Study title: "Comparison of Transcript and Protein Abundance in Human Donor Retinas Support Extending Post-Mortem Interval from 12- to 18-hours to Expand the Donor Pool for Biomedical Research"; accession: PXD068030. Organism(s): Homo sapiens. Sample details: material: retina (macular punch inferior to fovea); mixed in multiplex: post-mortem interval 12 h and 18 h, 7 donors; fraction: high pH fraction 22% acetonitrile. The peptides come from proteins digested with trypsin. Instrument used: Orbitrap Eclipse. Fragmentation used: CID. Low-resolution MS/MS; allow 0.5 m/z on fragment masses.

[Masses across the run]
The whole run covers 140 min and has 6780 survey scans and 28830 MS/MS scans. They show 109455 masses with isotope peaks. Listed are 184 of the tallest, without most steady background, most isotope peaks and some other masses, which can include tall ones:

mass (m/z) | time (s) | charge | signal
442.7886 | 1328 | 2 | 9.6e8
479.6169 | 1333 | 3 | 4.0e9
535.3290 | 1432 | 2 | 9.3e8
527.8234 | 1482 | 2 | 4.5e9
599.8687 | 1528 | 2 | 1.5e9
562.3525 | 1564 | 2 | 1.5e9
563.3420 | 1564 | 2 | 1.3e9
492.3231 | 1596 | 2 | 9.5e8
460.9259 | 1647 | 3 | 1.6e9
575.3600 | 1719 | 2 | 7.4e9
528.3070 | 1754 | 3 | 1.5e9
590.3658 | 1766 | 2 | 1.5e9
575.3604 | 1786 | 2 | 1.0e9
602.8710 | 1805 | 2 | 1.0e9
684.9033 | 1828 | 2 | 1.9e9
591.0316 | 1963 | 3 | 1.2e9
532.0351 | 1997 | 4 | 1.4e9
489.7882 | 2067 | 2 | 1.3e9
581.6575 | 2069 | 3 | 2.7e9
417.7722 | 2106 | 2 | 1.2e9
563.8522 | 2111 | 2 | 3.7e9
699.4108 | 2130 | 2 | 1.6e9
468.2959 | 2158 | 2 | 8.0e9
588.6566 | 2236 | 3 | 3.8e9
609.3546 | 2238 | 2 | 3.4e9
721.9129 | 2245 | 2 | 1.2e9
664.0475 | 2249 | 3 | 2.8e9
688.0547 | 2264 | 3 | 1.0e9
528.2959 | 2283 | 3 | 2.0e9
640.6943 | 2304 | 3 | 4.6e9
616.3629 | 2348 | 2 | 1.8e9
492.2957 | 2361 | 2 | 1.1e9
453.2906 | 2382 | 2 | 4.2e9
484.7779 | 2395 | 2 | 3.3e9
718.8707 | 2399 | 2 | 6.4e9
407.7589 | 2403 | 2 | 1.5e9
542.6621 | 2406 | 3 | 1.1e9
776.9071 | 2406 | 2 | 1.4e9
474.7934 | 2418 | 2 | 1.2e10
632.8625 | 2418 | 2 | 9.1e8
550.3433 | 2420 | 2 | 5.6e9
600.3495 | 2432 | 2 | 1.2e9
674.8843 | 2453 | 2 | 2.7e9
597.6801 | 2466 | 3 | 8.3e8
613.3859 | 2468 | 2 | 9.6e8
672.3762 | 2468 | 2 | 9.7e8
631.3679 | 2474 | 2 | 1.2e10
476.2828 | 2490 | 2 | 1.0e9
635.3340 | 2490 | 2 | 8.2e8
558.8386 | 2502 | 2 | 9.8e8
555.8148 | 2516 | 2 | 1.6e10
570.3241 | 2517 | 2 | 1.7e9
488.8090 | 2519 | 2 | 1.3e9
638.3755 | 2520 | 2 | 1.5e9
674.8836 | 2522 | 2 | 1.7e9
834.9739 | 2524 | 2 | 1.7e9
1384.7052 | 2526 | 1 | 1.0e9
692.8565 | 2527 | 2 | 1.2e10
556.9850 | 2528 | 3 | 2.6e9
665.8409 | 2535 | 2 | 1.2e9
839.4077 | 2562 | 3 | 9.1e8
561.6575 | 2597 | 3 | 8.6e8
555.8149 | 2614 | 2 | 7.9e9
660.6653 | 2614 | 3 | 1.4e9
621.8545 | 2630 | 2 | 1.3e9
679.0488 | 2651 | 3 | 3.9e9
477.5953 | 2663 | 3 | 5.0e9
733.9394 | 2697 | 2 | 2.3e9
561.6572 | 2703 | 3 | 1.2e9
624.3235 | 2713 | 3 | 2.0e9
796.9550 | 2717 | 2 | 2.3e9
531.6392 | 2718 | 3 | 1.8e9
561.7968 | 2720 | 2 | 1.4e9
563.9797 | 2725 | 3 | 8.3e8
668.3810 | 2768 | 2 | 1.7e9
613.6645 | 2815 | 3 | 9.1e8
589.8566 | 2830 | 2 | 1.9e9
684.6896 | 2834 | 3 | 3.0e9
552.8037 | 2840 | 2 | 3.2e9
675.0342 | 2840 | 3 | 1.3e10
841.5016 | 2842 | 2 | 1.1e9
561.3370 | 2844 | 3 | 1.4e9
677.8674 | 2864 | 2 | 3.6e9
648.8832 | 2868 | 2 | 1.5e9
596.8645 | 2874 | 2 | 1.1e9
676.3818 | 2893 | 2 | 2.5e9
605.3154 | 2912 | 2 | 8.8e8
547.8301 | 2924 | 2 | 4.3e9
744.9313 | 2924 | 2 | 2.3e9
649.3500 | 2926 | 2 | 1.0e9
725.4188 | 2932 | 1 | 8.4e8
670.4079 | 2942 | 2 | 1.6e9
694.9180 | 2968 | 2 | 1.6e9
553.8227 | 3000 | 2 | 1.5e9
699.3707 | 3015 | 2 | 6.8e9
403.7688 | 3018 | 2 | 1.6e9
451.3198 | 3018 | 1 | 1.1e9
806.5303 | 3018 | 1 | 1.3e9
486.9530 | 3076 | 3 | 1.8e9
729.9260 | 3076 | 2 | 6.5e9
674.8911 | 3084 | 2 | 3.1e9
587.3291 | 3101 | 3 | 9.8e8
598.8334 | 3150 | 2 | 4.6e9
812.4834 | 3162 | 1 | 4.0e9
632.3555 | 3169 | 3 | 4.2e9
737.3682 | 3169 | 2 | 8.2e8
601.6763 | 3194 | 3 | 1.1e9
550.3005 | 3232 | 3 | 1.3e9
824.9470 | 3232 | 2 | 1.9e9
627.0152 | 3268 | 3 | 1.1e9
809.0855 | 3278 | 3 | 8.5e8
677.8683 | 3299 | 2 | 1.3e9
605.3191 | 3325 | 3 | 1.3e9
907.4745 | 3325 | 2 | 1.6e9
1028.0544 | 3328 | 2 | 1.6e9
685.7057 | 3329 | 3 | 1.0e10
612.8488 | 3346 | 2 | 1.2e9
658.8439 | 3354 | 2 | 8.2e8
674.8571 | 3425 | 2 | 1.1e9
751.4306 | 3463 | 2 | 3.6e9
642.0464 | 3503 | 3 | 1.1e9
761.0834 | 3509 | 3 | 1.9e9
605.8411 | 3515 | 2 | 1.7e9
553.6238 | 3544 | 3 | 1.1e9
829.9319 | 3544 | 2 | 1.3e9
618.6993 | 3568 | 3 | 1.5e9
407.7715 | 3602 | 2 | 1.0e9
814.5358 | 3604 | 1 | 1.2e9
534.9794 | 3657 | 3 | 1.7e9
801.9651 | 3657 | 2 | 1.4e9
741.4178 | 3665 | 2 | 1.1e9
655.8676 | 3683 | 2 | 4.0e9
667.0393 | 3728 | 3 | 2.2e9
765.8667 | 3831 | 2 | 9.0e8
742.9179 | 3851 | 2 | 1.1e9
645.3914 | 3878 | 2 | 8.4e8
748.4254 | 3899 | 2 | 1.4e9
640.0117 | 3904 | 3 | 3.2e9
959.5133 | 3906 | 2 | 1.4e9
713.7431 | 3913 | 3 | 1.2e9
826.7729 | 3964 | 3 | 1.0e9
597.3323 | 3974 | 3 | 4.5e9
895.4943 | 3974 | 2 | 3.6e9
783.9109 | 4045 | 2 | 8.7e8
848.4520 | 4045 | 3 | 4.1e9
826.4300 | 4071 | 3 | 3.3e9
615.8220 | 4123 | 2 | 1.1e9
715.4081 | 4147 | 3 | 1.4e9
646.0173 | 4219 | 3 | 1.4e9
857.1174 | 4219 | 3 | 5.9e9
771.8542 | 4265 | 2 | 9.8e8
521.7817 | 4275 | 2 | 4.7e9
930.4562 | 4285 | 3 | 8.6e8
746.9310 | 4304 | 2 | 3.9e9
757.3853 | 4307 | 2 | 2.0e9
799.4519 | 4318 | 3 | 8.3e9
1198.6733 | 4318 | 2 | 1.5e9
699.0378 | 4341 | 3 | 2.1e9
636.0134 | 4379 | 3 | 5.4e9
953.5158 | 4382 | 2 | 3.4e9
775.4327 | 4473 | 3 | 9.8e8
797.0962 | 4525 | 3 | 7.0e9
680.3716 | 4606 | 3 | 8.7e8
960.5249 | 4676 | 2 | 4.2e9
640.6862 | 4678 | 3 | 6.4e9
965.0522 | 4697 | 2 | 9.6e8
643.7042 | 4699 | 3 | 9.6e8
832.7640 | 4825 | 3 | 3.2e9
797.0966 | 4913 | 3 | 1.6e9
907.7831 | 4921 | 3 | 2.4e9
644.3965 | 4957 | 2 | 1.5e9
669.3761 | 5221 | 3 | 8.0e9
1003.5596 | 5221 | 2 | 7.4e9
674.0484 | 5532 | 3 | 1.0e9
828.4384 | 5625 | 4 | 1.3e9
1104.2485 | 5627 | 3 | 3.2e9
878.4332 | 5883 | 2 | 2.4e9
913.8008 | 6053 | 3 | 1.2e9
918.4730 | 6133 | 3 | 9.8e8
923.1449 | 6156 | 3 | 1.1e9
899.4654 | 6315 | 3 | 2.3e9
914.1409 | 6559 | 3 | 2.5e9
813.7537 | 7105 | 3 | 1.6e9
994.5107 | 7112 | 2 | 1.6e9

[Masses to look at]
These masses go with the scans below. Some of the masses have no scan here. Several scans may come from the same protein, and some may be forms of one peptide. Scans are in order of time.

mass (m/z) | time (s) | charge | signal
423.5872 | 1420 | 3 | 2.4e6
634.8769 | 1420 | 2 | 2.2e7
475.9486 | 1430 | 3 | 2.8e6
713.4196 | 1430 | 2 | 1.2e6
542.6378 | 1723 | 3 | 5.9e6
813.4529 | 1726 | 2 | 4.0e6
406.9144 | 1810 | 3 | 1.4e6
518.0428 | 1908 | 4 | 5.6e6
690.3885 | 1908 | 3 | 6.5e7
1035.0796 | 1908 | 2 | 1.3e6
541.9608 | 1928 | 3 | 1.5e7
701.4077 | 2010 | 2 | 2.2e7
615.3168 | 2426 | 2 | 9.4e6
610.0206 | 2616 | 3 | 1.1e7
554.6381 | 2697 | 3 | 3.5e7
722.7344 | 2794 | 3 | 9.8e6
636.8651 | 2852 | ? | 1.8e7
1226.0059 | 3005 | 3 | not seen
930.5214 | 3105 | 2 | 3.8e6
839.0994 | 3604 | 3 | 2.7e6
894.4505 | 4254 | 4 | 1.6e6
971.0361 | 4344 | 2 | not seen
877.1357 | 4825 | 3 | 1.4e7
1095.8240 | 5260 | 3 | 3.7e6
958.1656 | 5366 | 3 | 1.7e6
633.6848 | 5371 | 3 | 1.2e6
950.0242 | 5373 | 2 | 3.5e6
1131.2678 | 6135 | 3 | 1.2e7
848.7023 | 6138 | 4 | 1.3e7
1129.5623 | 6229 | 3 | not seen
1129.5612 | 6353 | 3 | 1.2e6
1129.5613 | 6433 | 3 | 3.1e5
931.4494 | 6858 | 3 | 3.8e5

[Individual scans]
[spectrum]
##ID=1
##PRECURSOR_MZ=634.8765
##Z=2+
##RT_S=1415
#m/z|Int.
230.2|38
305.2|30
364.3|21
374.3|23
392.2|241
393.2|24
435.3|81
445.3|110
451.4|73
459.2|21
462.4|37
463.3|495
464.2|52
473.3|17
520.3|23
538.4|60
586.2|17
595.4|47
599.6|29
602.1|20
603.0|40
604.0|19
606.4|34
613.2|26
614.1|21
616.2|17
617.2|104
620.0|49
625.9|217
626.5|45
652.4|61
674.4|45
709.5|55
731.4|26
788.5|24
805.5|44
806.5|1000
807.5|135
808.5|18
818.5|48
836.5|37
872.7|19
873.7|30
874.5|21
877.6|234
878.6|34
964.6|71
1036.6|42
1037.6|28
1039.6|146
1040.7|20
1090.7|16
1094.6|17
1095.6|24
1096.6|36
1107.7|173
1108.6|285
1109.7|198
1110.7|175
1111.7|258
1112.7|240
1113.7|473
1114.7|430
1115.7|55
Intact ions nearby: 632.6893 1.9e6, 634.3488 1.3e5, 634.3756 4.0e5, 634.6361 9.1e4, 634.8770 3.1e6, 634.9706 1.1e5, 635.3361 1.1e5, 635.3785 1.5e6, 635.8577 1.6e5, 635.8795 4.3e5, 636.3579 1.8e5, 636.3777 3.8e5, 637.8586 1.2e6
Best candidate: (tmtpro)-SAPGGGSK(tmtpro) (high, 99%)
Annotated peaks: 364.3 (a1), 392.2 (b1), 393.2 (b1 M+1), 435.3 (a2), 445.3 (b2-H2O), 451.4 (y1), 463.3 (b2), 464.2 (b2 M+1), 520.3 (y2-H2O), 538.4 (y2), 595.4 (y3), 625.9 (prec-H2O++), 652.4 (y4), 674.4 (b5), 709.5 (y5), 731.4 (b6), 788.5 (y6-H2O), 806.5 (y6), 807.5 (y6 M+1), 818.5 (b7), 877.6 (y7), 878.6 (y7 M+1)

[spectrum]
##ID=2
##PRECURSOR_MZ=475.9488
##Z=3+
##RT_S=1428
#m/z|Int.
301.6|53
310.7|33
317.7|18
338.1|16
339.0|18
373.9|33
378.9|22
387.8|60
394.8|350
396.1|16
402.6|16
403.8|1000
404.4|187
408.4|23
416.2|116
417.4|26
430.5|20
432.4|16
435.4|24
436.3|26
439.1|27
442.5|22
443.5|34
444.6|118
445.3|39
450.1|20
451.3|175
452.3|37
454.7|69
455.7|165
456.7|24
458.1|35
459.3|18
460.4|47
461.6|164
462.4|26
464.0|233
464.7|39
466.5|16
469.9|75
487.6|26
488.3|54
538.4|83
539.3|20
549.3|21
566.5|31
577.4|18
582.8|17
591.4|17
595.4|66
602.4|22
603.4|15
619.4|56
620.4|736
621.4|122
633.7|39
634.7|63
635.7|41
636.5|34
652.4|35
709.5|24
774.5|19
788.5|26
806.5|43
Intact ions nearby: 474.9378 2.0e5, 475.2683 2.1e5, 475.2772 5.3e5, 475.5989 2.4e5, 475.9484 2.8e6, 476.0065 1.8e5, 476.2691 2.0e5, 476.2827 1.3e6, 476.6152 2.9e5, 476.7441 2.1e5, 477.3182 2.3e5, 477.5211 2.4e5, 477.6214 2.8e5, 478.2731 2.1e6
Against scan 1, this peptide measures about 157.09 Da heavier. Recurring here: scan 1's y1, y2, y3, y4, y5 and y6. Shifted by that mass: that scan's b1 to 549.3 (b2 here), b2 to 620.4 (b3 here).
Best candidate: (tmtpro)-R(cit)SAPGGGSK(tmtpro) (fairly high, 90%)
Annotated peaks: 394.8 (y6-H2O++), 403.8 (y6++), 416.2 (b6++), 444.6 (b7++), 451.3 (y1), 452.3 (y1 M+1), 462.4 (b1), 538.4 (y2), 539.3 (y2 M+1), 549.3 (b2), 595.4 (y3), 602.4 (b3-H2O), 620.4 (b3), 621.4 (b3 M+1), 652.4 (y4), 709.5 (y5), 774.5 (b5), 806.5 (y6)

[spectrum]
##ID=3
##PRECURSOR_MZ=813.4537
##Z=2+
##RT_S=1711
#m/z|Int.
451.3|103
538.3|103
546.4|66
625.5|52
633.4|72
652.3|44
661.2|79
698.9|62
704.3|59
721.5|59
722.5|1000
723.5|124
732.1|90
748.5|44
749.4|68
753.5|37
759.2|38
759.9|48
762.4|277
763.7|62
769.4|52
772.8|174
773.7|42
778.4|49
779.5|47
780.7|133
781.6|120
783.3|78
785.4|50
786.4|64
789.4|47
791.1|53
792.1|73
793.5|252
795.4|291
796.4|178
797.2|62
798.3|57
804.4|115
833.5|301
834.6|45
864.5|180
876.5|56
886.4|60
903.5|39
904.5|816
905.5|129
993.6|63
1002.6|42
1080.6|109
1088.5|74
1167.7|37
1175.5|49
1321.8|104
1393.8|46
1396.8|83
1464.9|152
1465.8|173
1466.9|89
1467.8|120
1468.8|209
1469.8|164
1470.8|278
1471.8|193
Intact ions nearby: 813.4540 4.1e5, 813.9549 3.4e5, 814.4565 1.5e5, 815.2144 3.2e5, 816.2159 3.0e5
Best candidate: (tmtpro)-PGSSEAAPSSK(tmtpro) (high, 99%)
Annotated peaks: 451.3 (y1), 538.3 (y2), 546.4 (b3), 625.5 (y3), 633.4 (b4), 722.5 (y4), 723.5 (y4 M+1), 762.4 (b5), 793.5 (y5), 804.4 (prec-H2O++), 833.5 (b6), 834.6 (b6 M+1), 864.5 (y6), 876.5 (a7), 904.5 (b7), 905.5 (b7 M+1), 993.6 (y7), 1080.6 (y8), 1088.5 (b9), 1167.7 (y9), 1175.5 (b10)

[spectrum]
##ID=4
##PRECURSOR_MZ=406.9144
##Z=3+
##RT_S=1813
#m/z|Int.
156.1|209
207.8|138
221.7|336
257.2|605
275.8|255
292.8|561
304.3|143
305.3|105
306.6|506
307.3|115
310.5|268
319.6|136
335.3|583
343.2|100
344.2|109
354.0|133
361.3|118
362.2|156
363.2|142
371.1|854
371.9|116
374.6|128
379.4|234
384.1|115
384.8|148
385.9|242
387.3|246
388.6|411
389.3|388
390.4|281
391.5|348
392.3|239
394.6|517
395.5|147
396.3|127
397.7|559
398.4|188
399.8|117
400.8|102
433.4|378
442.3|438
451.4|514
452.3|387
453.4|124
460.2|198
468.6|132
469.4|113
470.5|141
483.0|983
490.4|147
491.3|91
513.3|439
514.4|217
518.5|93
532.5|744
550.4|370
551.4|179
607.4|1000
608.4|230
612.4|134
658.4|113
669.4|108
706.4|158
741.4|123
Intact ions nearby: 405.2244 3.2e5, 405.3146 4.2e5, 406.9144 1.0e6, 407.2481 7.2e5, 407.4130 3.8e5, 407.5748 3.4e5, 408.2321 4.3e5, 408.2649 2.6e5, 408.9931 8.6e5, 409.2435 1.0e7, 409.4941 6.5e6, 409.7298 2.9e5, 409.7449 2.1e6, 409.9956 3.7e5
Best candidate: (tmtpro)-HAVGPVVVH (high, 99%)
Annotated peaks: 156.1 (y1), 221.7 (b1++), 257.2 (b2++), 275.8 (y5++), 304.3 (y6++), 335.3 (b4++), 354.0 (y7++ or y3), 384.1 (b5++), 389.3 (y8++), 433.4 (b6++), 442.3 (b1), 483.0 (b7++), 513.3 (b2), 532.5 (b8++), 550.4 (y5), 551.4 (y5 M+1), 607.4 (y6), 608.4 (y6 M+1), 612.4 (b3), 669.4 (b4), 706.4 (y7)

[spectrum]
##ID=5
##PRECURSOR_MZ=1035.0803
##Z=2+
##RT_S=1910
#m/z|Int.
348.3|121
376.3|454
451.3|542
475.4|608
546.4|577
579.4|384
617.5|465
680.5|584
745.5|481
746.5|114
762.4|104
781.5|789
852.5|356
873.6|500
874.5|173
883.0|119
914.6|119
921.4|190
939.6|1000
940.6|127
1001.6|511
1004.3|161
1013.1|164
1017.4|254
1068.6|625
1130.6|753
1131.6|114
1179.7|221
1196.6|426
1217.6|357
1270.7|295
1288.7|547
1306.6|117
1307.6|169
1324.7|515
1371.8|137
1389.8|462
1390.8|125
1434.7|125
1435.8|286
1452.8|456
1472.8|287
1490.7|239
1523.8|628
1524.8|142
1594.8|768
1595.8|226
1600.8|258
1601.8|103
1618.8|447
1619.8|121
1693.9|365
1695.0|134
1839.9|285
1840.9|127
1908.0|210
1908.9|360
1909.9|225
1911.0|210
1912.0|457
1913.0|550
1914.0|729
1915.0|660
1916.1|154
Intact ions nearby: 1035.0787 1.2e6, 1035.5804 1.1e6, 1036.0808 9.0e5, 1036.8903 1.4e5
Best candidate: (tmtpro)-AVAAQQQESATTQK(tmtpro) (high, 99%)
Annotated peaks: 348.3 (a1), 376.3 (b1), 451.3 (y1), 475.4 (b2), 546.4 (b3), 579.4 (y2), 617.5 (b4), 680.5 (y3), 745.5 (b5), 746.5 (b5 M+1), 762.4 (y11++), 781.5 (y4), 852.5 (y5), 873.6 (b6), 874.5 (b6 M+1), 939.6 (y6), 940.6 (y6 M+1), 1001.6 (b7), 1068.6 (y7), 1130.6 (b8), 1131.6 (b8 M+1), 1179.7 (y8-NH3), 1196.6 (y8), 1217.6 (b9), 1270.7 (b10-H2O), 1288.7 (b10), 1307.6 (y9-NH3), 1324.7 (y9), 1371.8 (b11-H2O), 1389.8 (b11), 1390.8 (b11 M+1), 1434.7 (y10-H2O), 1435.8 (y10-NH3), 1452.8 (y10), 1472.8 (b12-H2O), 1490.7 (b12), 1523.8 (y11), 1524.8 (y11 M+1), 1594.8 (y12), 1595.8 (y12 M+1), 1600.8 (b13-H2O), 1618.8 (b13), 1619.8 (b13 M+1), 1693.9 (y13), 1695.0 (y13 M+1)

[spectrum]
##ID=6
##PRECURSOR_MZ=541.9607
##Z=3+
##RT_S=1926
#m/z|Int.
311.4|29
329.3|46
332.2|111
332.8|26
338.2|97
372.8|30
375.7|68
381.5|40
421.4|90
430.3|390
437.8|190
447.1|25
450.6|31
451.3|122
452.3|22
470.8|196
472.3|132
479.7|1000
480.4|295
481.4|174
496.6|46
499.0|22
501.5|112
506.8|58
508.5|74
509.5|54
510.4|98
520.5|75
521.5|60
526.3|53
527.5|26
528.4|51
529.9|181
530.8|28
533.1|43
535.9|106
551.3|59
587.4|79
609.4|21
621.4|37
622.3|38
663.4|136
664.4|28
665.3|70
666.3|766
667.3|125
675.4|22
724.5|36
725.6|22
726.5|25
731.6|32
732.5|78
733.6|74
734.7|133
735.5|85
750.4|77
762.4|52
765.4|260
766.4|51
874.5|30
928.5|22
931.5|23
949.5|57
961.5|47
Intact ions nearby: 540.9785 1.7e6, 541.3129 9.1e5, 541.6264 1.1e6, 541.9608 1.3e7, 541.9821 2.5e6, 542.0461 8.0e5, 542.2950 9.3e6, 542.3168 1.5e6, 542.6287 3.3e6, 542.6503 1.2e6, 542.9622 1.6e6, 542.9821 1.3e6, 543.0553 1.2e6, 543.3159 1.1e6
Best candidate: (tmtpro)-MDDVPSHSK(tmtpro) (high, 98%)
Annotated peaks: 338.2 (y3++), 421.4 (y5-H2O++), 430.3 (y5++), 451.3 (y1), 452.3 (y1 M+1), 470.8 (y6-H2O++), 479.7 (y6++), 535.9 (prec-H2O+++), 551.3 (b2), 666.3 (b3), 667.3 (b3 M+1), 675.4 (y3), 762.4 (y4), 765.4 (b4), 766.4 (b4 M+1), 949.5 (b6)

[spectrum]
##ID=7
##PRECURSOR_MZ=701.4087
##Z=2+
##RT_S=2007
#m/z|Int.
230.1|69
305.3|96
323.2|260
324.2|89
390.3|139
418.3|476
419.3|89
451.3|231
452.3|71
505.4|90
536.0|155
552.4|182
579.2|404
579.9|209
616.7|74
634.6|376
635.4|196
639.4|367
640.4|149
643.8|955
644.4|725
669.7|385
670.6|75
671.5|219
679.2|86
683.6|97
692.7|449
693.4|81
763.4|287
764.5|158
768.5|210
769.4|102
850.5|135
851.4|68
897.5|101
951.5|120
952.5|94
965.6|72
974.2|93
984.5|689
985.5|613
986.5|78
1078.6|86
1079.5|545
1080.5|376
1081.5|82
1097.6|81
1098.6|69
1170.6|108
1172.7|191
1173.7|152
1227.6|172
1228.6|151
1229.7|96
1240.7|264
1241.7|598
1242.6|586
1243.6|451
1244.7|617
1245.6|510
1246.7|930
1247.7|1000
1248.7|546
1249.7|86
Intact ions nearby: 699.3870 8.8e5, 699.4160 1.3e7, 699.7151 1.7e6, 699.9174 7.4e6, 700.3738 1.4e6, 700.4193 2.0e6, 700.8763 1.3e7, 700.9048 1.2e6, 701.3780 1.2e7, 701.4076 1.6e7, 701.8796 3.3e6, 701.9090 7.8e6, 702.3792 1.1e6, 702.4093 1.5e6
Best candidate: (tmtpro)-ISEESTK(tmtpro) (high, 99%)
Annotated peaks: 390.3 (a1), 418.3 (b1), 419.3 (b1 M+1), 451.3 (y1), 452.3 (y1 M+1), 505.4 (b2), 552.4 (y2), 639.4 (y3), 640.4 (y3 M+1), 692.7 (prec-H2O++), 763.4 (b4), 764.5 (b4 M+1), 768.5 (y4), 769.4 (y4 M+1), 850.5 (b5), 851.4 (b5 M+1), 897.5 (y5), 951.5 (b6), 984.5 (y6)

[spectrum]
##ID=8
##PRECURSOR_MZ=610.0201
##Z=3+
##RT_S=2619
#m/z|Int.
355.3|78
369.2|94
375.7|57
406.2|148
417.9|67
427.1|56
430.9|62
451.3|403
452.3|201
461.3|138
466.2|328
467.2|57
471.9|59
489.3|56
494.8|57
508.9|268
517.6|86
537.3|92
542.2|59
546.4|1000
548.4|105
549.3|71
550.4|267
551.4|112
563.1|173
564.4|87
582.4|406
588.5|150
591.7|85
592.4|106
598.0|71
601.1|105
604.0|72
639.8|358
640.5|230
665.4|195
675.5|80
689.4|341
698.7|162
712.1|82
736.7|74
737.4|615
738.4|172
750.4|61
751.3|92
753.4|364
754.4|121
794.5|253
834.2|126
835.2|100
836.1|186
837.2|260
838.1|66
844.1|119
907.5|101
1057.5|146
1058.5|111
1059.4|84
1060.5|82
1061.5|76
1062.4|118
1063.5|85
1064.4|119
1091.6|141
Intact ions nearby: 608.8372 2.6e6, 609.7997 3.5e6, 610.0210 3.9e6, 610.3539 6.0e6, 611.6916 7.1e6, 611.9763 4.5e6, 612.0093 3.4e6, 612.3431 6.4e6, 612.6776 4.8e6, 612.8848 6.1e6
Best candidate: (tmtpro)-TPPHPSIEDVK(tmtpro) (high, 99%)
Annotated peaks: 369.2 (b4++), 406.2 (b1), 417.9 (b5++), 451.3 (y1), 461.3 (b6++), 508.9 (b7-H2O++), 546.4 (y7++), 550.4 (y2), 551.4 (y2 M+1), 582.4 (b8++), 604.0 (prec-H2O+++), 639.8 (b9++), 665.4 (y3), 689.4 (b10++), 712.1 (y10++), 737.4 (b4), 738.4 (b4 M+1), 794.5 (y4), 907.5 (y5), 1091.6 (y7)

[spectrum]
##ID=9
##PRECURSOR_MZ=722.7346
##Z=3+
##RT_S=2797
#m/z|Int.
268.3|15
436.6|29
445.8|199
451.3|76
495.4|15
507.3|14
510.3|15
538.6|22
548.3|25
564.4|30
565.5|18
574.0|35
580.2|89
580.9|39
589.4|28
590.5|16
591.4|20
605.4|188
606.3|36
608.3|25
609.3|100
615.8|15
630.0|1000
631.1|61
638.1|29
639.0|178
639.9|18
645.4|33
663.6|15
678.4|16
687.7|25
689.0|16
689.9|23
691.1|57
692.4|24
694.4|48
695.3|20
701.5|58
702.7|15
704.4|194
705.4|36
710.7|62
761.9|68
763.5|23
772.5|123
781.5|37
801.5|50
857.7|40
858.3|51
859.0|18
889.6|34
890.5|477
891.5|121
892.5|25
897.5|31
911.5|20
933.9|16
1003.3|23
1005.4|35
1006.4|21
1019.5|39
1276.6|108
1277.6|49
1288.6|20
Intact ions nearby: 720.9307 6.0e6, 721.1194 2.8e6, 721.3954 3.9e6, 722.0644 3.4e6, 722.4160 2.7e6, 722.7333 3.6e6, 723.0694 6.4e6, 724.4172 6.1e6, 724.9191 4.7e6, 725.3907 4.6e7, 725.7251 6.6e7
Best candidate: (tmtpro)-ELSGGAEAGTVPTSPGK(tmtpro) (fairly high, 90%)
Annotated peaks: 445.8 (y6++), 451.3 (y1), 580.2 (b10-H2O++), 589.4 (b10++), 605.4 (y3), 630.0 (b11-H2O++), 639.0 (b11++), 692.4 (y4), 772.5 (b14-H2O++), 781.5 (b14++), 890.5 (y6), 891.5 (y6 M+1), 1019.5 (b8), 1276.6 (b11), 1277.6 (b11 M+1)

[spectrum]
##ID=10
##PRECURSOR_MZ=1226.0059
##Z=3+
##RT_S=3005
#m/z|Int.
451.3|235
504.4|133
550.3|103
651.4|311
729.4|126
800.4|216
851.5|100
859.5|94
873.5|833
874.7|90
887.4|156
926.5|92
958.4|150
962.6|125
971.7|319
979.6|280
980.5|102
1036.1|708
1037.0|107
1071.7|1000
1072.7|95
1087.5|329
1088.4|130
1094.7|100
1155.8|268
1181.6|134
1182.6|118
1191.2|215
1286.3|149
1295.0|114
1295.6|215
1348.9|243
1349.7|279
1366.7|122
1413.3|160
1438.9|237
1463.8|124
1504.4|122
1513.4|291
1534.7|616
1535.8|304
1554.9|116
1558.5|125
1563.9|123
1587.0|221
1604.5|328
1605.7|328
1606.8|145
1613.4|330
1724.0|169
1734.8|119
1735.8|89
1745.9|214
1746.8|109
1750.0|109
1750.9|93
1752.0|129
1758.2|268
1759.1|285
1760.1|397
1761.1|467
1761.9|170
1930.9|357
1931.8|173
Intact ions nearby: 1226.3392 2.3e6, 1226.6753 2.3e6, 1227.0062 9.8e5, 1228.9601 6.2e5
Best candidate: (tmtpro)-AQGPAASAEEPK(tmtpro)PVEAPAANSDQTVTVK(tmtpro) (high, 99%)
Annotated peaks: 451.3 (y1), 504.4 (b2), 550.3 (y2), 651.4 (y3), 729.4 (b5), 800.4 (b6), 851.5 (y5), 873.5 (b12++), 887.4 (b7), 958.4 (b8), 962.6 (y6-NH3 or b14-H2O++), 971.7 (b14++), 979.6 (y6), 980.5 (y6 M+1), 1036.1 (b15++), 1071.7 (b16++), 1087.5 (b9), 1088.4 (b9 M+1), 1094.7 (y7), 1155.8 (b18++), 1181.6 (y8), 1182.6 (y8 M+1), 1191.2 (b19++), 1286.3 (y19-H2O++), 1295.0 (y19++), 1349.7 (y10-NH3 or b22++), 1366.7 (y10), 1413.3 (b23++), 1438.9 (y22++), 1463.8 (b24++), 1504.4 (b25-H2O++), 1513.4 (b25++), 1534.7 (y12), 1535.8 (y12 M+1), 1554.9 (b26-H2O++), 1558.5 (y25++), 1563.9 (b26++), 1587.0 (y26++), 1604.5 (b27-H2O++), 1613.4 (b27++), 1734.8 (y14), 1735.8 (y14 M+1), 1745.9 (b12), 1746.8 (b12 M+1), 1930.9 (y16), 1931.8 (y16 M+1)

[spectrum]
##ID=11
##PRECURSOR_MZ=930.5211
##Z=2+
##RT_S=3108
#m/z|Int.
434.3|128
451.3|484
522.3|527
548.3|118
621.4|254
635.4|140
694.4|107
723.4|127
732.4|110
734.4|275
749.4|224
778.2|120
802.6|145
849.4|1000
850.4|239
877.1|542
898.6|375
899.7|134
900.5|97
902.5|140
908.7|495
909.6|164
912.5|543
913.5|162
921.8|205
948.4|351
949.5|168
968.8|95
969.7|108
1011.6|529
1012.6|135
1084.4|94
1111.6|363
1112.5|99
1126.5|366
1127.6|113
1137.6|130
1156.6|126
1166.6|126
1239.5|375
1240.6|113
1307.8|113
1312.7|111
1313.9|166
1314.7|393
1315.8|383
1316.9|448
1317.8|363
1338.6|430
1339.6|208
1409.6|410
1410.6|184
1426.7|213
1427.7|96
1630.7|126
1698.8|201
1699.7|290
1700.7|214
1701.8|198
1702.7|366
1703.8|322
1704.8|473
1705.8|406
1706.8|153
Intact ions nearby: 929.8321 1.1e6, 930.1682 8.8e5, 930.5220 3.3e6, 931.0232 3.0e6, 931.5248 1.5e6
Best candidate: (tmtpro)-ENSVDVYQVAK(tmtpro) (high, 99%)
Annotated peaks: 434.3 (b1), 451.3 (y1), 522.3 (y2), 548.3 (b2), 621.4 (y3), 635.4 (b3), 732.4 (y4-NH3), 734.4 (b4), 749.4 (y4), 849.4 (b5), 850.4 (b5 M+1), 912.5 (y5), 913.5 (y5 M+1), 921.8 (prec-H2O++), 948.4 (b6), 949.5 (b6 M+1), 1011.6 (y6), 1012.6 (y6 M+1), 1111.6 (b7), 1112.5 (b7 M+1), 1126.5 (y7), 1127.6 (y7 M+1), 1239.5 (b8), 1240.6 (b8 M+1), 1312.7 (y9), 1338.6 (b9), 1339.6 (b9 M+1), 1409.6 (b10), 1410.6 (b10 M+1), 1426.7 (y10), 1427.7 (y10 M+1)

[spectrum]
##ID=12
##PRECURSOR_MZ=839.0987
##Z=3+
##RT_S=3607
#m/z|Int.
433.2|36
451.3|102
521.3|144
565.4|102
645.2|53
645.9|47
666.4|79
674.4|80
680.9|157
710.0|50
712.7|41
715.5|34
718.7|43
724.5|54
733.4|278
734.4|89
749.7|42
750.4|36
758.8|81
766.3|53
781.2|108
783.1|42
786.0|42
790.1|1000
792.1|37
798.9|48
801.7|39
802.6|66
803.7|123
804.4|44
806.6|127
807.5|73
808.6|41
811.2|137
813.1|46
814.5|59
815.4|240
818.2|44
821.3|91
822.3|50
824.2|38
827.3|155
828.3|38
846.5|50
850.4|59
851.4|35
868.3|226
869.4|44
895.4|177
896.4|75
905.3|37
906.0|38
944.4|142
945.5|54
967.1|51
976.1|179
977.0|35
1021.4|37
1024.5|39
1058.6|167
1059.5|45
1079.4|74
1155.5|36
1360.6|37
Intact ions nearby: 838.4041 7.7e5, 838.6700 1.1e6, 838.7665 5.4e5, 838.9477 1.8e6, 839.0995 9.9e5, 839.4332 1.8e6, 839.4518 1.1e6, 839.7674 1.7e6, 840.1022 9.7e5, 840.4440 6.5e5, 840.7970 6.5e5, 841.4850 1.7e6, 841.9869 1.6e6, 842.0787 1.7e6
Best candidate: (tmtpro)-SDQMEPSPLASSLSDTNK(tmtpro) (high, 99%)
Annotated peaks: 451.3 (y1), 565.4 (y2), 666.4 (y3), 680.9 (b10++), 724.5 (b11++), 758.8 (b12-H2O++), 766.3 (b4), 811.2 (y13++), 815.4 (b13-H2O++), 850.4 (y5-H2O), 868.3 (y5), 869.4 (y5 M+1), 895.4 (b5), 896.4 (b5 M+1), 976.1 (b16++), 1079.4 (b7), 1155.5 (y8), 1360.6 (b10)

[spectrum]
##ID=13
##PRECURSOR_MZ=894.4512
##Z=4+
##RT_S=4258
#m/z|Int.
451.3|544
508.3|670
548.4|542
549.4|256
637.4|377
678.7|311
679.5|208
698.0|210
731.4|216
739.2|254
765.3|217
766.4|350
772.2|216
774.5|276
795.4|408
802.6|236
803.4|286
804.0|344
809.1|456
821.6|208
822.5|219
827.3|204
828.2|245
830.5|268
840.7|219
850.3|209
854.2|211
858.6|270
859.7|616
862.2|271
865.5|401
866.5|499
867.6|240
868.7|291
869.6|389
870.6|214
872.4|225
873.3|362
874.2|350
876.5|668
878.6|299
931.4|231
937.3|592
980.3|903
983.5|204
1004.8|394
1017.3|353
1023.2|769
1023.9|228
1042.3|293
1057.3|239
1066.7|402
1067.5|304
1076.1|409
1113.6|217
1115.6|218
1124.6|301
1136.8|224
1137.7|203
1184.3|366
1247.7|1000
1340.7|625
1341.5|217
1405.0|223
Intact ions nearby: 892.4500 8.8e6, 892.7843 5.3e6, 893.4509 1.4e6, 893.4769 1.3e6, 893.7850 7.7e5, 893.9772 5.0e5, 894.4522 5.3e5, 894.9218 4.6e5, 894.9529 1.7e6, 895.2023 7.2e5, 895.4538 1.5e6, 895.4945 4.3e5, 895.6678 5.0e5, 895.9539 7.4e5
Best candidate: (tmtpro)-QQLAGC(cam)QEAVNLLQQQHDQWEEEGK(tmtpro) (fairly high, 90%)
Annotated peaks: 451.3 (y1), 508.3 (y2), 637.4 (y3), 731.4 (y9++), 766.4 (y4), 774.5 (a5), 795.4 (y10++), 802.6 (b5), 809.1 (b12++), 859.7 (y11++), 865.5 (b13++), 980.3 (y13++), 1247.7 (b19++), 1340.7 (b20++), 1405.0 (b21++)

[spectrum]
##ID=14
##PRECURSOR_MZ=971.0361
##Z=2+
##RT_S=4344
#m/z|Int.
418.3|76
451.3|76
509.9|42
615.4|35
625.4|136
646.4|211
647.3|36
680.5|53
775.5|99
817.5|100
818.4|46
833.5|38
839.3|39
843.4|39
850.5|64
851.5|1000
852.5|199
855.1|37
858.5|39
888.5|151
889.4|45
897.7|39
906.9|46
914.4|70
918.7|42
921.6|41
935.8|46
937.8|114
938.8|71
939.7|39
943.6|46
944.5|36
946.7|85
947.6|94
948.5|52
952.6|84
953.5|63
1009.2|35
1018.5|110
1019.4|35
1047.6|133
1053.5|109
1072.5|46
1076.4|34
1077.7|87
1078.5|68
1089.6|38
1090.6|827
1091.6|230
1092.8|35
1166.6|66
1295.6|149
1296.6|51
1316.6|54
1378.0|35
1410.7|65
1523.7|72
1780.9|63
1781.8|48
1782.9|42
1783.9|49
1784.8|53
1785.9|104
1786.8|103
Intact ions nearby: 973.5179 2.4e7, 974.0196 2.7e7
Best candidate: (tmtpro)-LLDELSDPESSK(tmtpro) (high, 99%)
Annotated peaks: 418.3 (b1), 451.3 (y1), 625.4 (y3), 646.4 (b3), 647.3 (b3 M+1), 775.5 (b4), 833.5 (y5-H2O), 851.5 (y5), 852.5 (y5 M+1), 888.5 (b5), 889.4 (b5 M+1), 947.6 (a6), 1053.5 (y7), 1072.5 (b7-H2O), 1090.6 (b7), 1091.6 (b7 M+1), 1166.6 (y8), 1295.6 (y9), 1296.6 (y9 M+1), 1316.6 (b9), 1410.7 (y10), 1523.7 (y11)

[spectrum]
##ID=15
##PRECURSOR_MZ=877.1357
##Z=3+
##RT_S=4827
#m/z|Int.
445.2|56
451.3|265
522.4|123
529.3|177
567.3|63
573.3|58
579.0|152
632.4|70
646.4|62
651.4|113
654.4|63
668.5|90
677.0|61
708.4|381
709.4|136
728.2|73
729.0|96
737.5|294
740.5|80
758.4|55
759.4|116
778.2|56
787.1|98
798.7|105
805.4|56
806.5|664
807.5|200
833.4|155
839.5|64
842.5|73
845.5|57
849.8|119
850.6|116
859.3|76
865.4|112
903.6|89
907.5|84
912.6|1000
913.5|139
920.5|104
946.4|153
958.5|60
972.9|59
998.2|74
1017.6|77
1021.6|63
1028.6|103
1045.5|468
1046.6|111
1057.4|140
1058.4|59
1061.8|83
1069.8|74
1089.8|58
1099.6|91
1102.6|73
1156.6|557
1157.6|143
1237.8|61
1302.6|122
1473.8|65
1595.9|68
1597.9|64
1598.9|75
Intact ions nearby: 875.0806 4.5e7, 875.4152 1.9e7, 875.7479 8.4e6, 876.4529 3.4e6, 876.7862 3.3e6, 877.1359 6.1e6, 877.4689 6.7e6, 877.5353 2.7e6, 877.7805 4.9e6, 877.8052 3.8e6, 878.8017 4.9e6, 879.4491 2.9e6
Best candidate: (tmtpro)-YDDM(ox)LVVPIIENTPEEK(tmtpro) (high, 99%)
Annotated peaks: 451.3 (y1), 529.3 (b6++), 579.0 (b7++), 632.4 (y8++), 709.4 (y3), 737.5 (y10++), 740.5 (b10++), 787.1 (y11++), 806.5 (y4), 807.5 (y4 M+1), 903.6 (b13-H2O++), 907.5 (y5), 912.6 (b13++), 958.5 (b5), 1021.6 (y6), 1057.4 (b6), 1058.4 (b6 M+1), 1156.6 (b7), 1157.6 (b7 M+1), 1473.8 (y10)

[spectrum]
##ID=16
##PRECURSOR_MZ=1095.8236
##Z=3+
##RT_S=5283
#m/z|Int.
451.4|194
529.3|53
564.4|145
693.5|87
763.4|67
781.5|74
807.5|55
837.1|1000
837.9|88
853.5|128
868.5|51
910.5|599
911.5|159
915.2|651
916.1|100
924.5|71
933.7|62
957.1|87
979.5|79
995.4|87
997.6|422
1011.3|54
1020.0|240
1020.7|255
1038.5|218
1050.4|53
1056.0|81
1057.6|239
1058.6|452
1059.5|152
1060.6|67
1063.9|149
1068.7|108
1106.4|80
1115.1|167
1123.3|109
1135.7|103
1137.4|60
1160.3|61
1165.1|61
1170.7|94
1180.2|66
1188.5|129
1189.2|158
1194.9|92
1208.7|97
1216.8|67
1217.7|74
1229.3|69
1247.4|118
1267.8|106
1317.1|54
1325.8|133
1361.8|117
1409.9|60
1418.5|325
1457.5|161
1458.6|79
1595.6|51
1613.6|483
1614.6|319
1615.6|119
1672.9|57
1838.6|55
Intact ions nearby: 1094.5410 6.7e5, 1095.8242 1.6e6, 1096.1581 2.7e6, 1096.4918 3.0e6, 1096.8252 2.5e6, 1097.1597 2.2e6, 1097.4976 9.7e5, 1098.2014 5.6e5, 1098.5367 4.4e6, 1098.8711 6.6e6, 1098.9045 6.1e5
Best candidate: (ac)-MEDSMDM(ox)DM(ox)SPLRPQNYLFGC(cam)ELK(tmtpro) (medium, 80%); (ac)-MEDSM(ox)DMDM(ox)SPLRPQNYLFGC(cam)ELK(tmtpro) (very low, 10%)
Positional isomers that this scan does not fully resolve.
Annotated peaks (top candidate): 451.4 (y1), 529.3 (y6++), 564.4 (y2), 693.5 (y3), 807.5 (b13++), 837.1 (y11++), 853.5 (y4), 910.5 (y5), 911.5 (y5 M+1), 915.2 (y12++), 957.1 (y21+++), 995.4 (y22+++ or b8-H2O), 1011.3 (y14-H2O++), 1020.0 (y14++), 1038.5 (y23+++), 1057.6 (y6), 1058.6 (b17++), 1063.9 (y15++), 1106.4 (b18-NH3++ or b18-H2O++), 1115.1 (b18++), 1137.4 (y16++), 1160.3 (b9), 1170.7 (y7), 1188.5 (b19++), 1194.9 (y17++), 1229.3 (b10-H2O), 1247.4 (b10), 1325.8 (y19++), 1361.8 (b22++), 1418.5 (b23++), 1457.5 (b12), 1458.6 (b12 M+1), 1595.6 (b13-H2O), 1613.6 (b13), 1614.6 (b13 M+1), 1672.9 (y11), 1838.6 (b15)

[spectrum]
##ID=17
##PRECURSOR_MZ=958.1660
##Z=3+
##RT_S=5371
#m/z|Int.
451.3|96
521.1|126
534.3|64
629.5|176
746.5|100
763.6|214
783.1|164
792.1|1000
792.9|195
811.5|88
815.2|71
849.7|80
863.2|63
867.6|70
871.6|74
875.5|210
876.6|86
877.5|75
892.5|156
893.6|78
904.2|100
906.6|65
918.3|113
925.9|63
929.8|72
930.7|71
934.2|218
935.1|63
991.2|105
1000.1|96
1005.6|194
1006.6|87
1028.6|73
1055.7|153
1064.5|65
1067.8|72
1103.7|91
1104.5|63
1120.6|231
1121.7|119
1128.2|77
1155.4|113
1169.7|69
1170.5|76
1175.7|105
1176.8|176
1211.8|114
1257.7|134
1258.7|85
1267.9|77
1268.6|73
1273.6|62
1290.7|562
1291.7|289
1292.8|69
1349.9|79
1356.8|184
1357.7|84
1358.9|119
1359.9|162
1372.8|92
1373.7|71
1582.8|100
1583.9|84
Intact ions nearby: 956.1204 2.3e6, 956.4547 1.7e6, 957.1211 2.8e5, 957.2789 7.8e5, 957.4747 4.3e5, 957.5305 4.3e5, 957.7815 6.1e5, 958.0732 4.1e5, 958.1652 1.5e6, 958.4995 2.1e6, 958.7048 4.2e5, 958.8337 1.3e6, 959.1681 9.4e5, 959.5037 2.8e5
Best candidate: (tmtpro)-VTLQEWNDPLDHDLEAQLIYR (high, 99%)
Annotated peaks: 451.3 (y3), 629.5 (y10++), 746.5 (b4), 763.6 (y6), 783.1 (y13-H2O++), 792.1 (y13++), 849.7 (y14++), 875.5 (b5), 876.6 (b5 M+1), 892.5 (y7), 893.6 (y7 M+1), 906.6 (y15++), 991.2 (b14++), 1005.6 (y8), 1006.6 (y8 M+1), 1055.7 (b15++), 1120.6 (y9), 1121.7 (y9 M+1), 1128.2 (y18++), 1155.4 (b17++), 1175.7 (b7 or y19-H2O++), 1211.8 (b18++), 1257.7 (y10), 1258.7 (y10 M+1), 1268.6 (b19++), 1273.6 (b8-NH3), 1290.7 (b8), 1291.7 (b8 M+1), 1349.9 (b20++), 1372.8 (y11), 1373.7 (y11 M+1), 1582.8 (y13), 1583.9 (y13 M+1)

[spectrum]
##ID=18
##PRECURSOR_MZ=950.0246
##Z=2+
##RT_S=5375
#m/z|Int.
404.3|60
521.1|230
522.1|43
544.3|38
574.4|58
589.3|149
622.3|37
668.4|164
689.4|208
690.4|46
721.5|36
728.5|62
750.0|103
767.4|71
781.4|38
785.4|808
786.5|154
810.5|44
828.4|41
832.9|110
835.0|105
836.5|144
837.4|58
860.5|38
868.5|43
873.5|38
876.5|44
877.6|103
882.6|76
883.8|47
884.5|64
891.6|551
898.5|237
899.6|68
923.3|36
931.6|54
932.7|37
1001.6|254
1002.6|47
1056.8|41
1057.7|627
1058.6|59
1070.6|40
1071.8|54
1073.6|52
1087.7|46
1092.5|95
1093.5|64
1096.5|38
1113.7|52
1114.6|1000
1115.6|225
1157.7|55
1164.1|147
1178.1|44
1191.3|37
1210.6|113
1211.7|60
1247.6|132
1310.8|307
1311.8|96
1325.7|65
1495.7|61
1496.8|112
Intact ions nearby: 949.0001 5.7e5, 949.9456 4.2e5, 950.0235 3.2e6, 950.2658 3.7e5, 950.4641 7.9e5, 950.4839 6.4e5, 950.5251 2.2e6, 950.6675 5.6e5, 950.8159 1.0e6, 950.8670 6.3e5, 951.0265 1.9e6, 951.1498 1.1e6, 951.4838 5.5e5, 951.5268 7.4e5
Best candidate: (tmtpro)-VGLDPSQLPVGEN(deam)GIV (fairly high, 95%)
Annotated peaks: 404.3 (b1), 574.4 (b3), 589.3 (y6), 689.4 (b4), 690.4 (b4 M+1), 767.4 (y8-H2O), 785.4 (y8), 786.5 (b5), 873.5 (b6), 898.5 (y9), 899.6 (y9 M+1), 1001.6 (b7), 1002.6 (b7 M+1), 1113.7 (y11), 1114.6 (b8), 1115.6 (b8 M+1), 1210.6 (y12), 1211.7 (b9), 1310.8 (b10), 1311.8 (b10 M+1), 1325.7 (y13), 1495.7 (y15), 1496.8 (b12)

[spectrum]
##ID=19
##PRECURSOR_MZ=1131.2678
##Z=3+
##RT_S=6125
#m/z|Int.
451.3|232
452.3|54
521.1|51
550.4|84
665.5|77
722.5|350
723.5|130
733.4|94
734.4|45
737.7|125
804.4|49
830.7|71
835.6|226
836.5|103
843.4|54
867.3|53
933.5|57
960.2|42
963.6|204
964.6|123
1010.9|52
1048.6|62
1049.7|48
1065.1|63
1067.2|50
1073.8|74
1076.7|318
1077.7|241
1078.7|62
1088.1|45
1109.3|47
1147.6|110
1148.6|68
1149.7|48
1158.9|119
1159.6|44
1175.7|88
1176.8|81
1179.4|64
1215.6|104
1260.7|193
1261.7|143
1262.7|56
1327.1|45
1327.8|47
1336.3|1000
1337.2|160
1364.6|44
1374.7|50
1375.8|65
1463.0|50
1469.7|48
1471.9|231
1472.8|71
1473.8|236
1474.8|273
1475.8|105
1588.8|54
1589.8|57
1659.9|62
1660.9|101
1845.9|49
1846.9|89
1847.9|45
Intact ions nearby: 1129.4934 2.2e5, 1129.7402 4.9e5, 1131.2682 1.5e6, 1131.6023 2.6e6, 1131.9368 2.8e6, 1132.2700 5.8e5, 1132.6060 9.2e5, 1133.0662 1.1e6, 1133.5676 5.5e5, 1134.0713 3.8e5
Best candidate: (tmtpro)-EEAVAEDVLNVDAWQDGAVLQIGDVK(tmtpro) (high, 99%)
Annotated peaks: 451.3 (y1), 452.3 (y1 M+1), 550.4 (y2), 665.5 (y3), 722.5 (y4), 723.5 (y4 M+1), 733.4 (b4), 734.4 (b4 M+1), 737.7 (b11++), 804.4 (b5), 830.7 (b13++), 835.6 (y5), 836.5 (y5 M+1), 933.5 (b6), 960.2 (y15++), 963.6 (y6), 964.6 (y6 M+1), 1048.6 (b7), 1049.7 (b7 M+1), 1076.7 (y7), 1077.7 (y7 M+1), 1147.6 (b8), 1148.6 (b8 M+1), 1158.9 (b19++), 1175.7 (y8), 1176.8 (y8 M+1), 1215.6 (b20++), 1260.7 (b9), 1261.7 (b9 M+1), 1374.7 (b10), 1473.8 (b11), 1588.8 (b12), 1589.8 (b12 M+1), 1659.9 (b13), 1845.9 (b14)

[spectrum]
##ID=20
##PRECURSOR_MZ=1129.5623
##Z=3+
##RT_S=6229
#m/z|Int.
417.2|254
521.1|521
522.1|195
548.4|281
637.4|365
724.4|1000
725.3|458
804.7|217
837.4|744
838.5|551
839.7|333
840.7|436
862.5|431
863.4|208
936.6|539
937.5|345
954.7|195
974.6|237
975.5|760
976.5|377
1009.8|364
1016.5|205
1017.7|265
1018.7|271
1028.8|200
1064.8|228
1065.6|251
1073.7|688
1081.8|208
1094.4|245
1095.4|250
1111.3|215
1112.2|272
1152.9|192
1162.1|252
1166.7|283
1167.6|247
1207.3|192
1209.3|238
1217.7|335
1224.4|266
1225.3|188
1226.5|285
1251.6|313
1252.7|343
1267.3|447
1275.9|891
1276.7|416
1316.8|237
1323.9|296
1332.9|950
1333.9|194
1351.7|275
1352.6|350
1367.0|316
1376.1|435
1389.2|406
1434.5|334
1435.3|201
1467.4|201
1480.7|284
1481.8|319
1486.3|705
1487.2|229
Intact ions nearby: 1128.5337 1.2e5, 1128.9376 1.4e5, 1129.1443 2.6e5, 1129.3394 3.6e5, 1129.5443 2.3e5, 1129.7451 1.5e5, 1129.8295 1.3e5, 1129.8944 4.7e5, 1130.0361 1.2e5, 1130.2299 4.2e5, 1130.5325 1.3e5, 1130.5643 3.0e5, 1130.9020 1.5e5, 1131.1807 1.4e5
Best candidate: (tmtpro)-N(deam)NQSIIFENNQADLENATEVLSGYLER (low, 55%); (tmtpro)-NN(deam)QSIIFENNQADLENATEVLSGYLER (very low, 30%); (tmtpro)-NNQ(deam)SIIFENNQADLENATEVLSGYLER (very low, 5%)
Positional isomers that this scan does not fully resolve.
Annotated peaks (top candidate): 417.2 (y3), 637.4 (y5), 724.4 (y6), 725.3 (y6 M+1), 837.4 (y7), 862.5 (b5), 863.4 (b5 M+1), 936.6 (y8), 937.5 (y8 M+1), 954.7 (y17++), 975.5 (b6), 976.5 (b6 M+1), 1018.7 (b15++), 1065.6 (y9), 1111.3 (b17++), 1166.7 (y10), 1167.6 (y10 M+1), 1226.5 (b19++), 1251.6 (b8), 1275.9 (b20++), 1351.7 (y12), 1376.1 (b22++), 1480.7 (y13), 1481.8 (y13 M+1)

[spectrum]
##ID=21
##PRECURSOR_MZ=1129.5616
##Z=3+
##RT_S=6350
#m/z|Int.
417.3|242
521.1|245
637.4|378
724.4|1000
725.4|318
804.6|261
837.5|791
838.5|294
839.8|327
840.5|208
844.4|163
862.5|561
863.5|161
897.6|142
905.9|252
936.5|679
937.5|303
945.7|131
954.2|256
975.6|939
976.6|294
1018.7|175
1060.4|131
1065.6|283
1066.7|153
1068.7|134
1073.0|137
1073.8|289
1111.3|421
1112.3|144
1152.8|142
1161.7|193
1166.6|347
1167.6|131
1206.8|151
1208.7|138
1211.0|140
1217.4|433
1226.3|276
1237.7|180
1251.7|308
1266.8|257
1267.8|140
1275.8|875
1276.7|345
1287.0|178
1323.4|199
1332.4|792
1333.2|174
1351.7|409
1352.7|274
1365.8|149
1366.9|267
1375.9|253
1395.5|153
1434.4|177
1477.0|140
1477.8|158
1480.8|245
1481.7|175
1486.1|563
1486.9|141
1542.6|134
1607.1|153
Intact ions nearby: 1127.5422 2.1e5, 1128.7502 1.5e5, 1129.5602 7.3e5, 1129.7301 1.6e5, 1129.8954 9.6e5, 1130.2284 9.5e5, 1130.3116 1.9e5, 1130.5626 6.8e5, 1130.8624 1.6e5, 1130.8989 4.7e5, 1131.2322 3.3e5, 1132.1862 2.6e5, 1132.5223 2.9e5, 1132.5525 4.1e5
Best candidate: (tmtpro)-N(deam)NQSIIFENNQADLENATEVLSGYLER (low, 55%); (tmtpro)-NN(deam)QSIIFENNQADLENATEVLSGYLER (very low, 35%); (tmtpro)-NNQ(deam)SIIFENNQADLENATEVLSGYLER (very low, 5%)
Positional isomers that this scan does not fully resolve.
Annotated peaks (top candidate): 417.3 (y3), 637.4 (y5), 724.4 (y6), 725.4 (y6 M+1), 804.6 (b11++), 837.5 (y7), 838.5 (y7 M+1), 844.4 (b5-H2O), 862.5 (b5), 863.5 (b5 M+1), 897.6 (b13++), 936.5 (y8), 937.5 (y8 M+1), 954.2 (b14++), 975.6 (b6), 976.6 (b6 M+1), 1018.7 (b15++), 1065.6 (y9), 1066.7 (y9 M+1), 1068.7 (y19++), 1111.3 (b17++), 1152.8 (b18-H2O++), 1161.7 (b18++), 1166.6 (y10), 1167.6 (y10 M+1), 1206.8 (y21++), 1226.3 (b19++), 1237.7 (y11), 1251.7 (b8), 1266.8 (b20-H2O++), 1275.8 (b20++), 1323.4 (b21-H2O++), 1332.4 (b21++), 1351.7 (y12), 1352.7 (y12 M+1), 1365.8 (b9), 1366.9 (b22-H2O++), 1375.9 (b22++), 1480.8 (y13), 1481.7 (y13 M+1), 1486.1 (b24++), 1542.6 (b25++), 1607.1 (b26++)

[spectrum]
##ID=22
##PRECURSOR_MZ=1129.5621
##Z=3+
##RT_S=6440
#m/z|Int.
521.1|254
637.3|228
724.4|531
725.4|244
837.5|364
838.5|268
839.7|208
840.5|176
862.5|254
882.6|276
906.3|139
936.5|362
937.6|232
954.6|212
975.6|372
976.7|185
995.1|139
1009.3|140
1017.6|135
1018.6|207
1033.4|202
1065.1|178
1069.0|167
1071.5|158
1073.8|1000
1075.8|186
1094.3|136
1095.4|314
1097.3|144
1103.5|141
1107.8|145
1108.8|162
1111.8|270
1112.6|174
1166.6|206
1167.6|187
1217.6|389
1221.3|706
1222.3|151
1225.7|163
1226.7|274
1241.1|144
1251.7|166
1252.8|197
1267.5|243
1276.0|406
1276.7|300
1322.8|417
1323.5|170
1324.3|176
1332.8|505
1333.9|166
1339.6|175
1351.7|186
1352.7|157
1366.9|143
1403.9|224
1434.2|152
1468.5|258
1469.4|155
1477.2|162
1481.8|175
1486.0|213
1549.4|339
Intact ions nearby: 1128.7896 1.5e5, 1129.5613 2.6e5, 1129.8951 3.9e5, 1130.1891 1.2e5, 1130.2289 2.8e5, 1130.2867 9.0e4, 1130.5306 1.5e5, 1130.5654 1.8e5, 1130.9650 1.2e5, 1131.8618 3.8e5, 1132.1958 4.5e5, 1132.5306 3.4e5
Best candidate: (tmtpro)-N(deam)NQSIIFENNQADLENATEVLSGYLER (low, 55%); (tmtpro)-NN(deam)QSIIFENNQADLENATEVLSGYLER (very low, 25%)
Positional isomers that this scan does not fully resolve.
Annotated peaks (top candidate): 637.3 (y5), 724.4 (y6), 725.4 (y6 M+1), 837.5 (y7), 862.5 (b5), 936.5 (y8), 937.6 (y8 M+1), 975.6 (b6), 976.7 (b6 M+1), 1018.6 (b15++), 1075.8 (b16++), 1166.6 (y10), 1167.6 (y10 M+1), 1251.7 (b8), 1276.0 (b20++), 1351.7 (y12), 1352.7 (y12 M+1), 1366.9 (b22-H2O++), 1486.0 (b24++)

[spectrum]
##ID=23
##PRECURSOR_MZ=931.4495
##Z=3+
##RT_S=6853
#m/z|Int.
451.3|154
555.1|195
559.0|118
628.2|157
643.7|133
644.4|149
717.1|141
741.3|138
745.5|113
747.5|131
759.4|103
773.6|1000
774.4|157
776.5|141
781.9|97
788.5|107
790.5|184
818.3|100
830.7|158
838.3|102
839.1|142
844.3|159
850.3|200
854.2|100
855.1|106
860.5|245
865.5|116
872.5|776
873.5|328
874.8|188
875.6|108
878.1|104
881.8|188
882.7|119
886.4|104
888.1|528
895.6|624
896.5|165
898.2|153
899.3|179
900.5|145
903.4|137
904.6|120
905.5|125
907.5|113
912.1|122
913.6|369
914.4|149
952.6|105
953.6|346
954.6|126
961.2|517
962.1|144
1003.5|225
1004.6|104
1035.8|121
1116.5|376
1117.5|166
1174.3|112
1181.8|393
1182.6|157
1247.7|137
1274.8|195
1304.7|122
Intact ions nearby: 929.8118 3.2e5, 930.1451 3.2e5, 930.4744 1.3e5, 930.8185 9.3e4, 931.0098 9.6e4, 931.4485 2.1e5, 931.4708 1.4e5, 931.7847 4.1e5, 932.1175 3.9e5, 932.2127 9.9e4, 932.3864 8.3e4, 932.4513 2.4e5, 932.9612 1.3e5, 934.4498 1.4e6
Best candidate: (tmtpro)-DIEQYYSTQIDEMPMNVADLI (fairly high, 90%)
Annotated peaks: 644.4 (y6), 773.6 (b10++), 790.5 (b4), 872.5 (y8), 873.5 (y8 M+1), 895.6 (b12++), 953.6 (b5), 954.6 (b5 M+1), 961.2 (b13++), 1003.5 (y9), 1004.6 (y9 M+1), 1116.5 (b6), 1117.5 (b6 M+1), 1181.8 (b17++), 1247.7 (y11), 1274.8 (b19++), 1304.7 (b8)

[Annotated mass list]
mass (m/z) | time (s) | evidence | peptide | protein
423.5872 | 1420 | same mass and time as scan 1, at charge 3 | (tmtpro)-SAPGGGSK(tmtpro) | NPM1
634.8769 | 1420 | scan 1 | (tmtpro)-SAPGGGSK(tmtpro) | NPM1
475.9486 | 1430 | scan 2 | (tmtpro)-R(cit)SAPGGGSK(tmtpro) | NPM1
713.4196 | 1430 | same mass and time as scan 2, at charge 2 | (tmtpro)-R(cit)SAPGGGSK(tmtpro) | NPM1
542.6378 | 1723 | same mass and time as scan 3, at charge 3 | (tmtpro)-PGSSEAAPSSK(tmtpro) | BASP1
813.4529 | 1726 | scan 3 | (tmtpro)-PGSSEAAPSSK(tmtpro) | BASP1
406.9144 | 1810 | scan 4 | (tmtpro)-HAVGPVVVH | PTPRZ1
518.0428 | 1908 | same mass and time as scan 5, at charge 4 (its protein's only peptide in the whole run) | (tmtpro)-AVAAQQQESATTQK(tmtpro) | OPN1SW (rests on one peptide)
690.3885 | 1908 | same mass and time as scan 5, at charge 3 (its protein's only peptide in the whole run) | (tmtpro)-AVAAQQQESATTQK(tmtpro) | OPN1SW (rests on one peptide)
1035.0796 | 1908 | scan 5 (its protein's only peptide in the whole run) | (tmtpro)-AVAAQQQESATTQK(tmtpro) | OPN1SW (rests on one peptide)
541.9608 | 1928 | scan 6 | (tmtpro)-MDDVPSHSK(tmtpro) | DMXL2
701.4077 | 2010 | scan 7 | (tmtpro)-ISEESTK(tmtpro) | DMXL2
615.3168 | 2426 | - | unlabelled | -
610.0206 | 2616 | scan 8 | (tmtpro)-TPPHPSIEDVK(tmtpro) | DMXL2
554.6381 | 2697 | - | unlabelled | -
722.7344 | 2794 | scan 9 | (tmtpro)-ELSGGAEAGTVPTSPGK(tmtpro) | RASA4 (or a close relative)
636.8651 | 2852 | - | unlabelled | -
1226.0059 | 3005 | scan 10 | (tmtpro)-AQGPAASAEEPK(tmtpro)PVEAPAANSDQTVTVK(tmtpro) | BASP1
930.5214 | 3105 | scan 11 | (tmtpro)-ENSVDVYQVAK(tmtpro) | PTPRZ1
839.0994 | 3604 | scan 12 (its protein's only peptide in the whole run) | (tmtpro)-SDQMEPSPLASSLSDTNK(tmtpro) | NCOA2 (rests on one peptide)
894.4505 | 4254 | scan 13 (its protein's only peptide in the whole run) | (tmtpro)-QQLAGC(cam)QEAVNLLQQQHDQWEEEGK(tmtpro) | CEP250 (rests on one peptide)
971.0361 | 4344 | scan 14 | (tmtpro)-LLDELSDPESSK(tmtpro) | DMXL2
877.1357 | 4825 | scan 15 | (tmtpro)-YDDM(ox)LVVPIIENTPEEK(tmtpro) | APIP
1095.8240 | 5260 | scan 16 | (ac)-MEDSMDM(ox)DM(ox)SPLRPQNYLFGC(cam)ELK(tmtpro) (site uncertain) | NPM1
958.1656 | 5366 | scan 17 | (tmtpro)-VTLQEWNDPLDHDLEAQLIYR | RASA4 (or a close relative)
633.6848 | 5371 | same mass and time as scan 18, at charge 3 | (tmtpro)-VGLDPSQLPVGEN(deam)GIV | APIP
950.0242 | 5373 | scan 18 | (tmtpro)-VGLDPSQLPVGEN(deam)GIV | APIP
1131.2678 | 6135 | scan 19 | (tmtpro)-EEAVAEDVLNVDAWQDGAVLQIGDVK(tmtpro) | PDE12
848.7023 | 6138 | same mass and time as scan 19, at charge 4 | (tmtpro)-EEAVAEDVLNVDAWQDGAVLQIGDVK(tmtpro) | PDE12
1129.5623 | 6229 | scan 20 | (tmtpro)-N(deam)NQSIIFENNQADLENATEVLSGYLER (site uncertain) | ARIH1
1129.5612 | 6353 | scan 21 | (tmtpro)-N(deam)NQSIIFENNQADLENATEVLSGYLER (site uncertain) | ARIH1
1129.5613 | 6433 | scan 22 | (tmtpro)-N(deam)NQSIIFENNQADLENATEVLSGYLER (site uncertain) | ARIH1
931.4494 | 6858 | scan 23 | (tmtpro)-DIEQYYSTQIDEMPMNVADLI | EIF4A3

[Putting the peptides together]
- Scans 1, 2 and 16: 3 peptides of Nucleophosmin (NPM1, P06748). These scans cover residues 1-24 and 142-150 of its 294 residues.
- Scans 3 and 10: 2 peptides of Brain acid soluble protein 1 (BASP1, P80723). These scans cover residues 174-184 and 199-226 of its 227 residues.
- Scans 4 and 11: 2 peptides of Receptor-type tyrosine-protein phosphatase zeta (PTPRZ1, P23471). These scans cover residues 1924-1932 and 2246-2256 of its 2315 residues.
- Scans 6, 7, 8 and 14: 4 peptides of DmX-like protein 2 (DMXL2, Q8TDJ6). These scans cover residues 802-813, 1445-1451, 1931-1939 and 2242-2252 of its 3036 residues.
- Scans 9 and 17: 2 peptides of Ras GTPase-activating protein 4 (RASA4, O43374). These scans cover residues 712-732 and 747-763 of its 803 residues. Each could also come from a close relative.
- Scans 15 and 18: 2 peptides of Methylthioribulose-1-phosphate dehydratase (APIP, Q96GX9). These scans cover residues 155-171 and 227-242 of its 242 residues.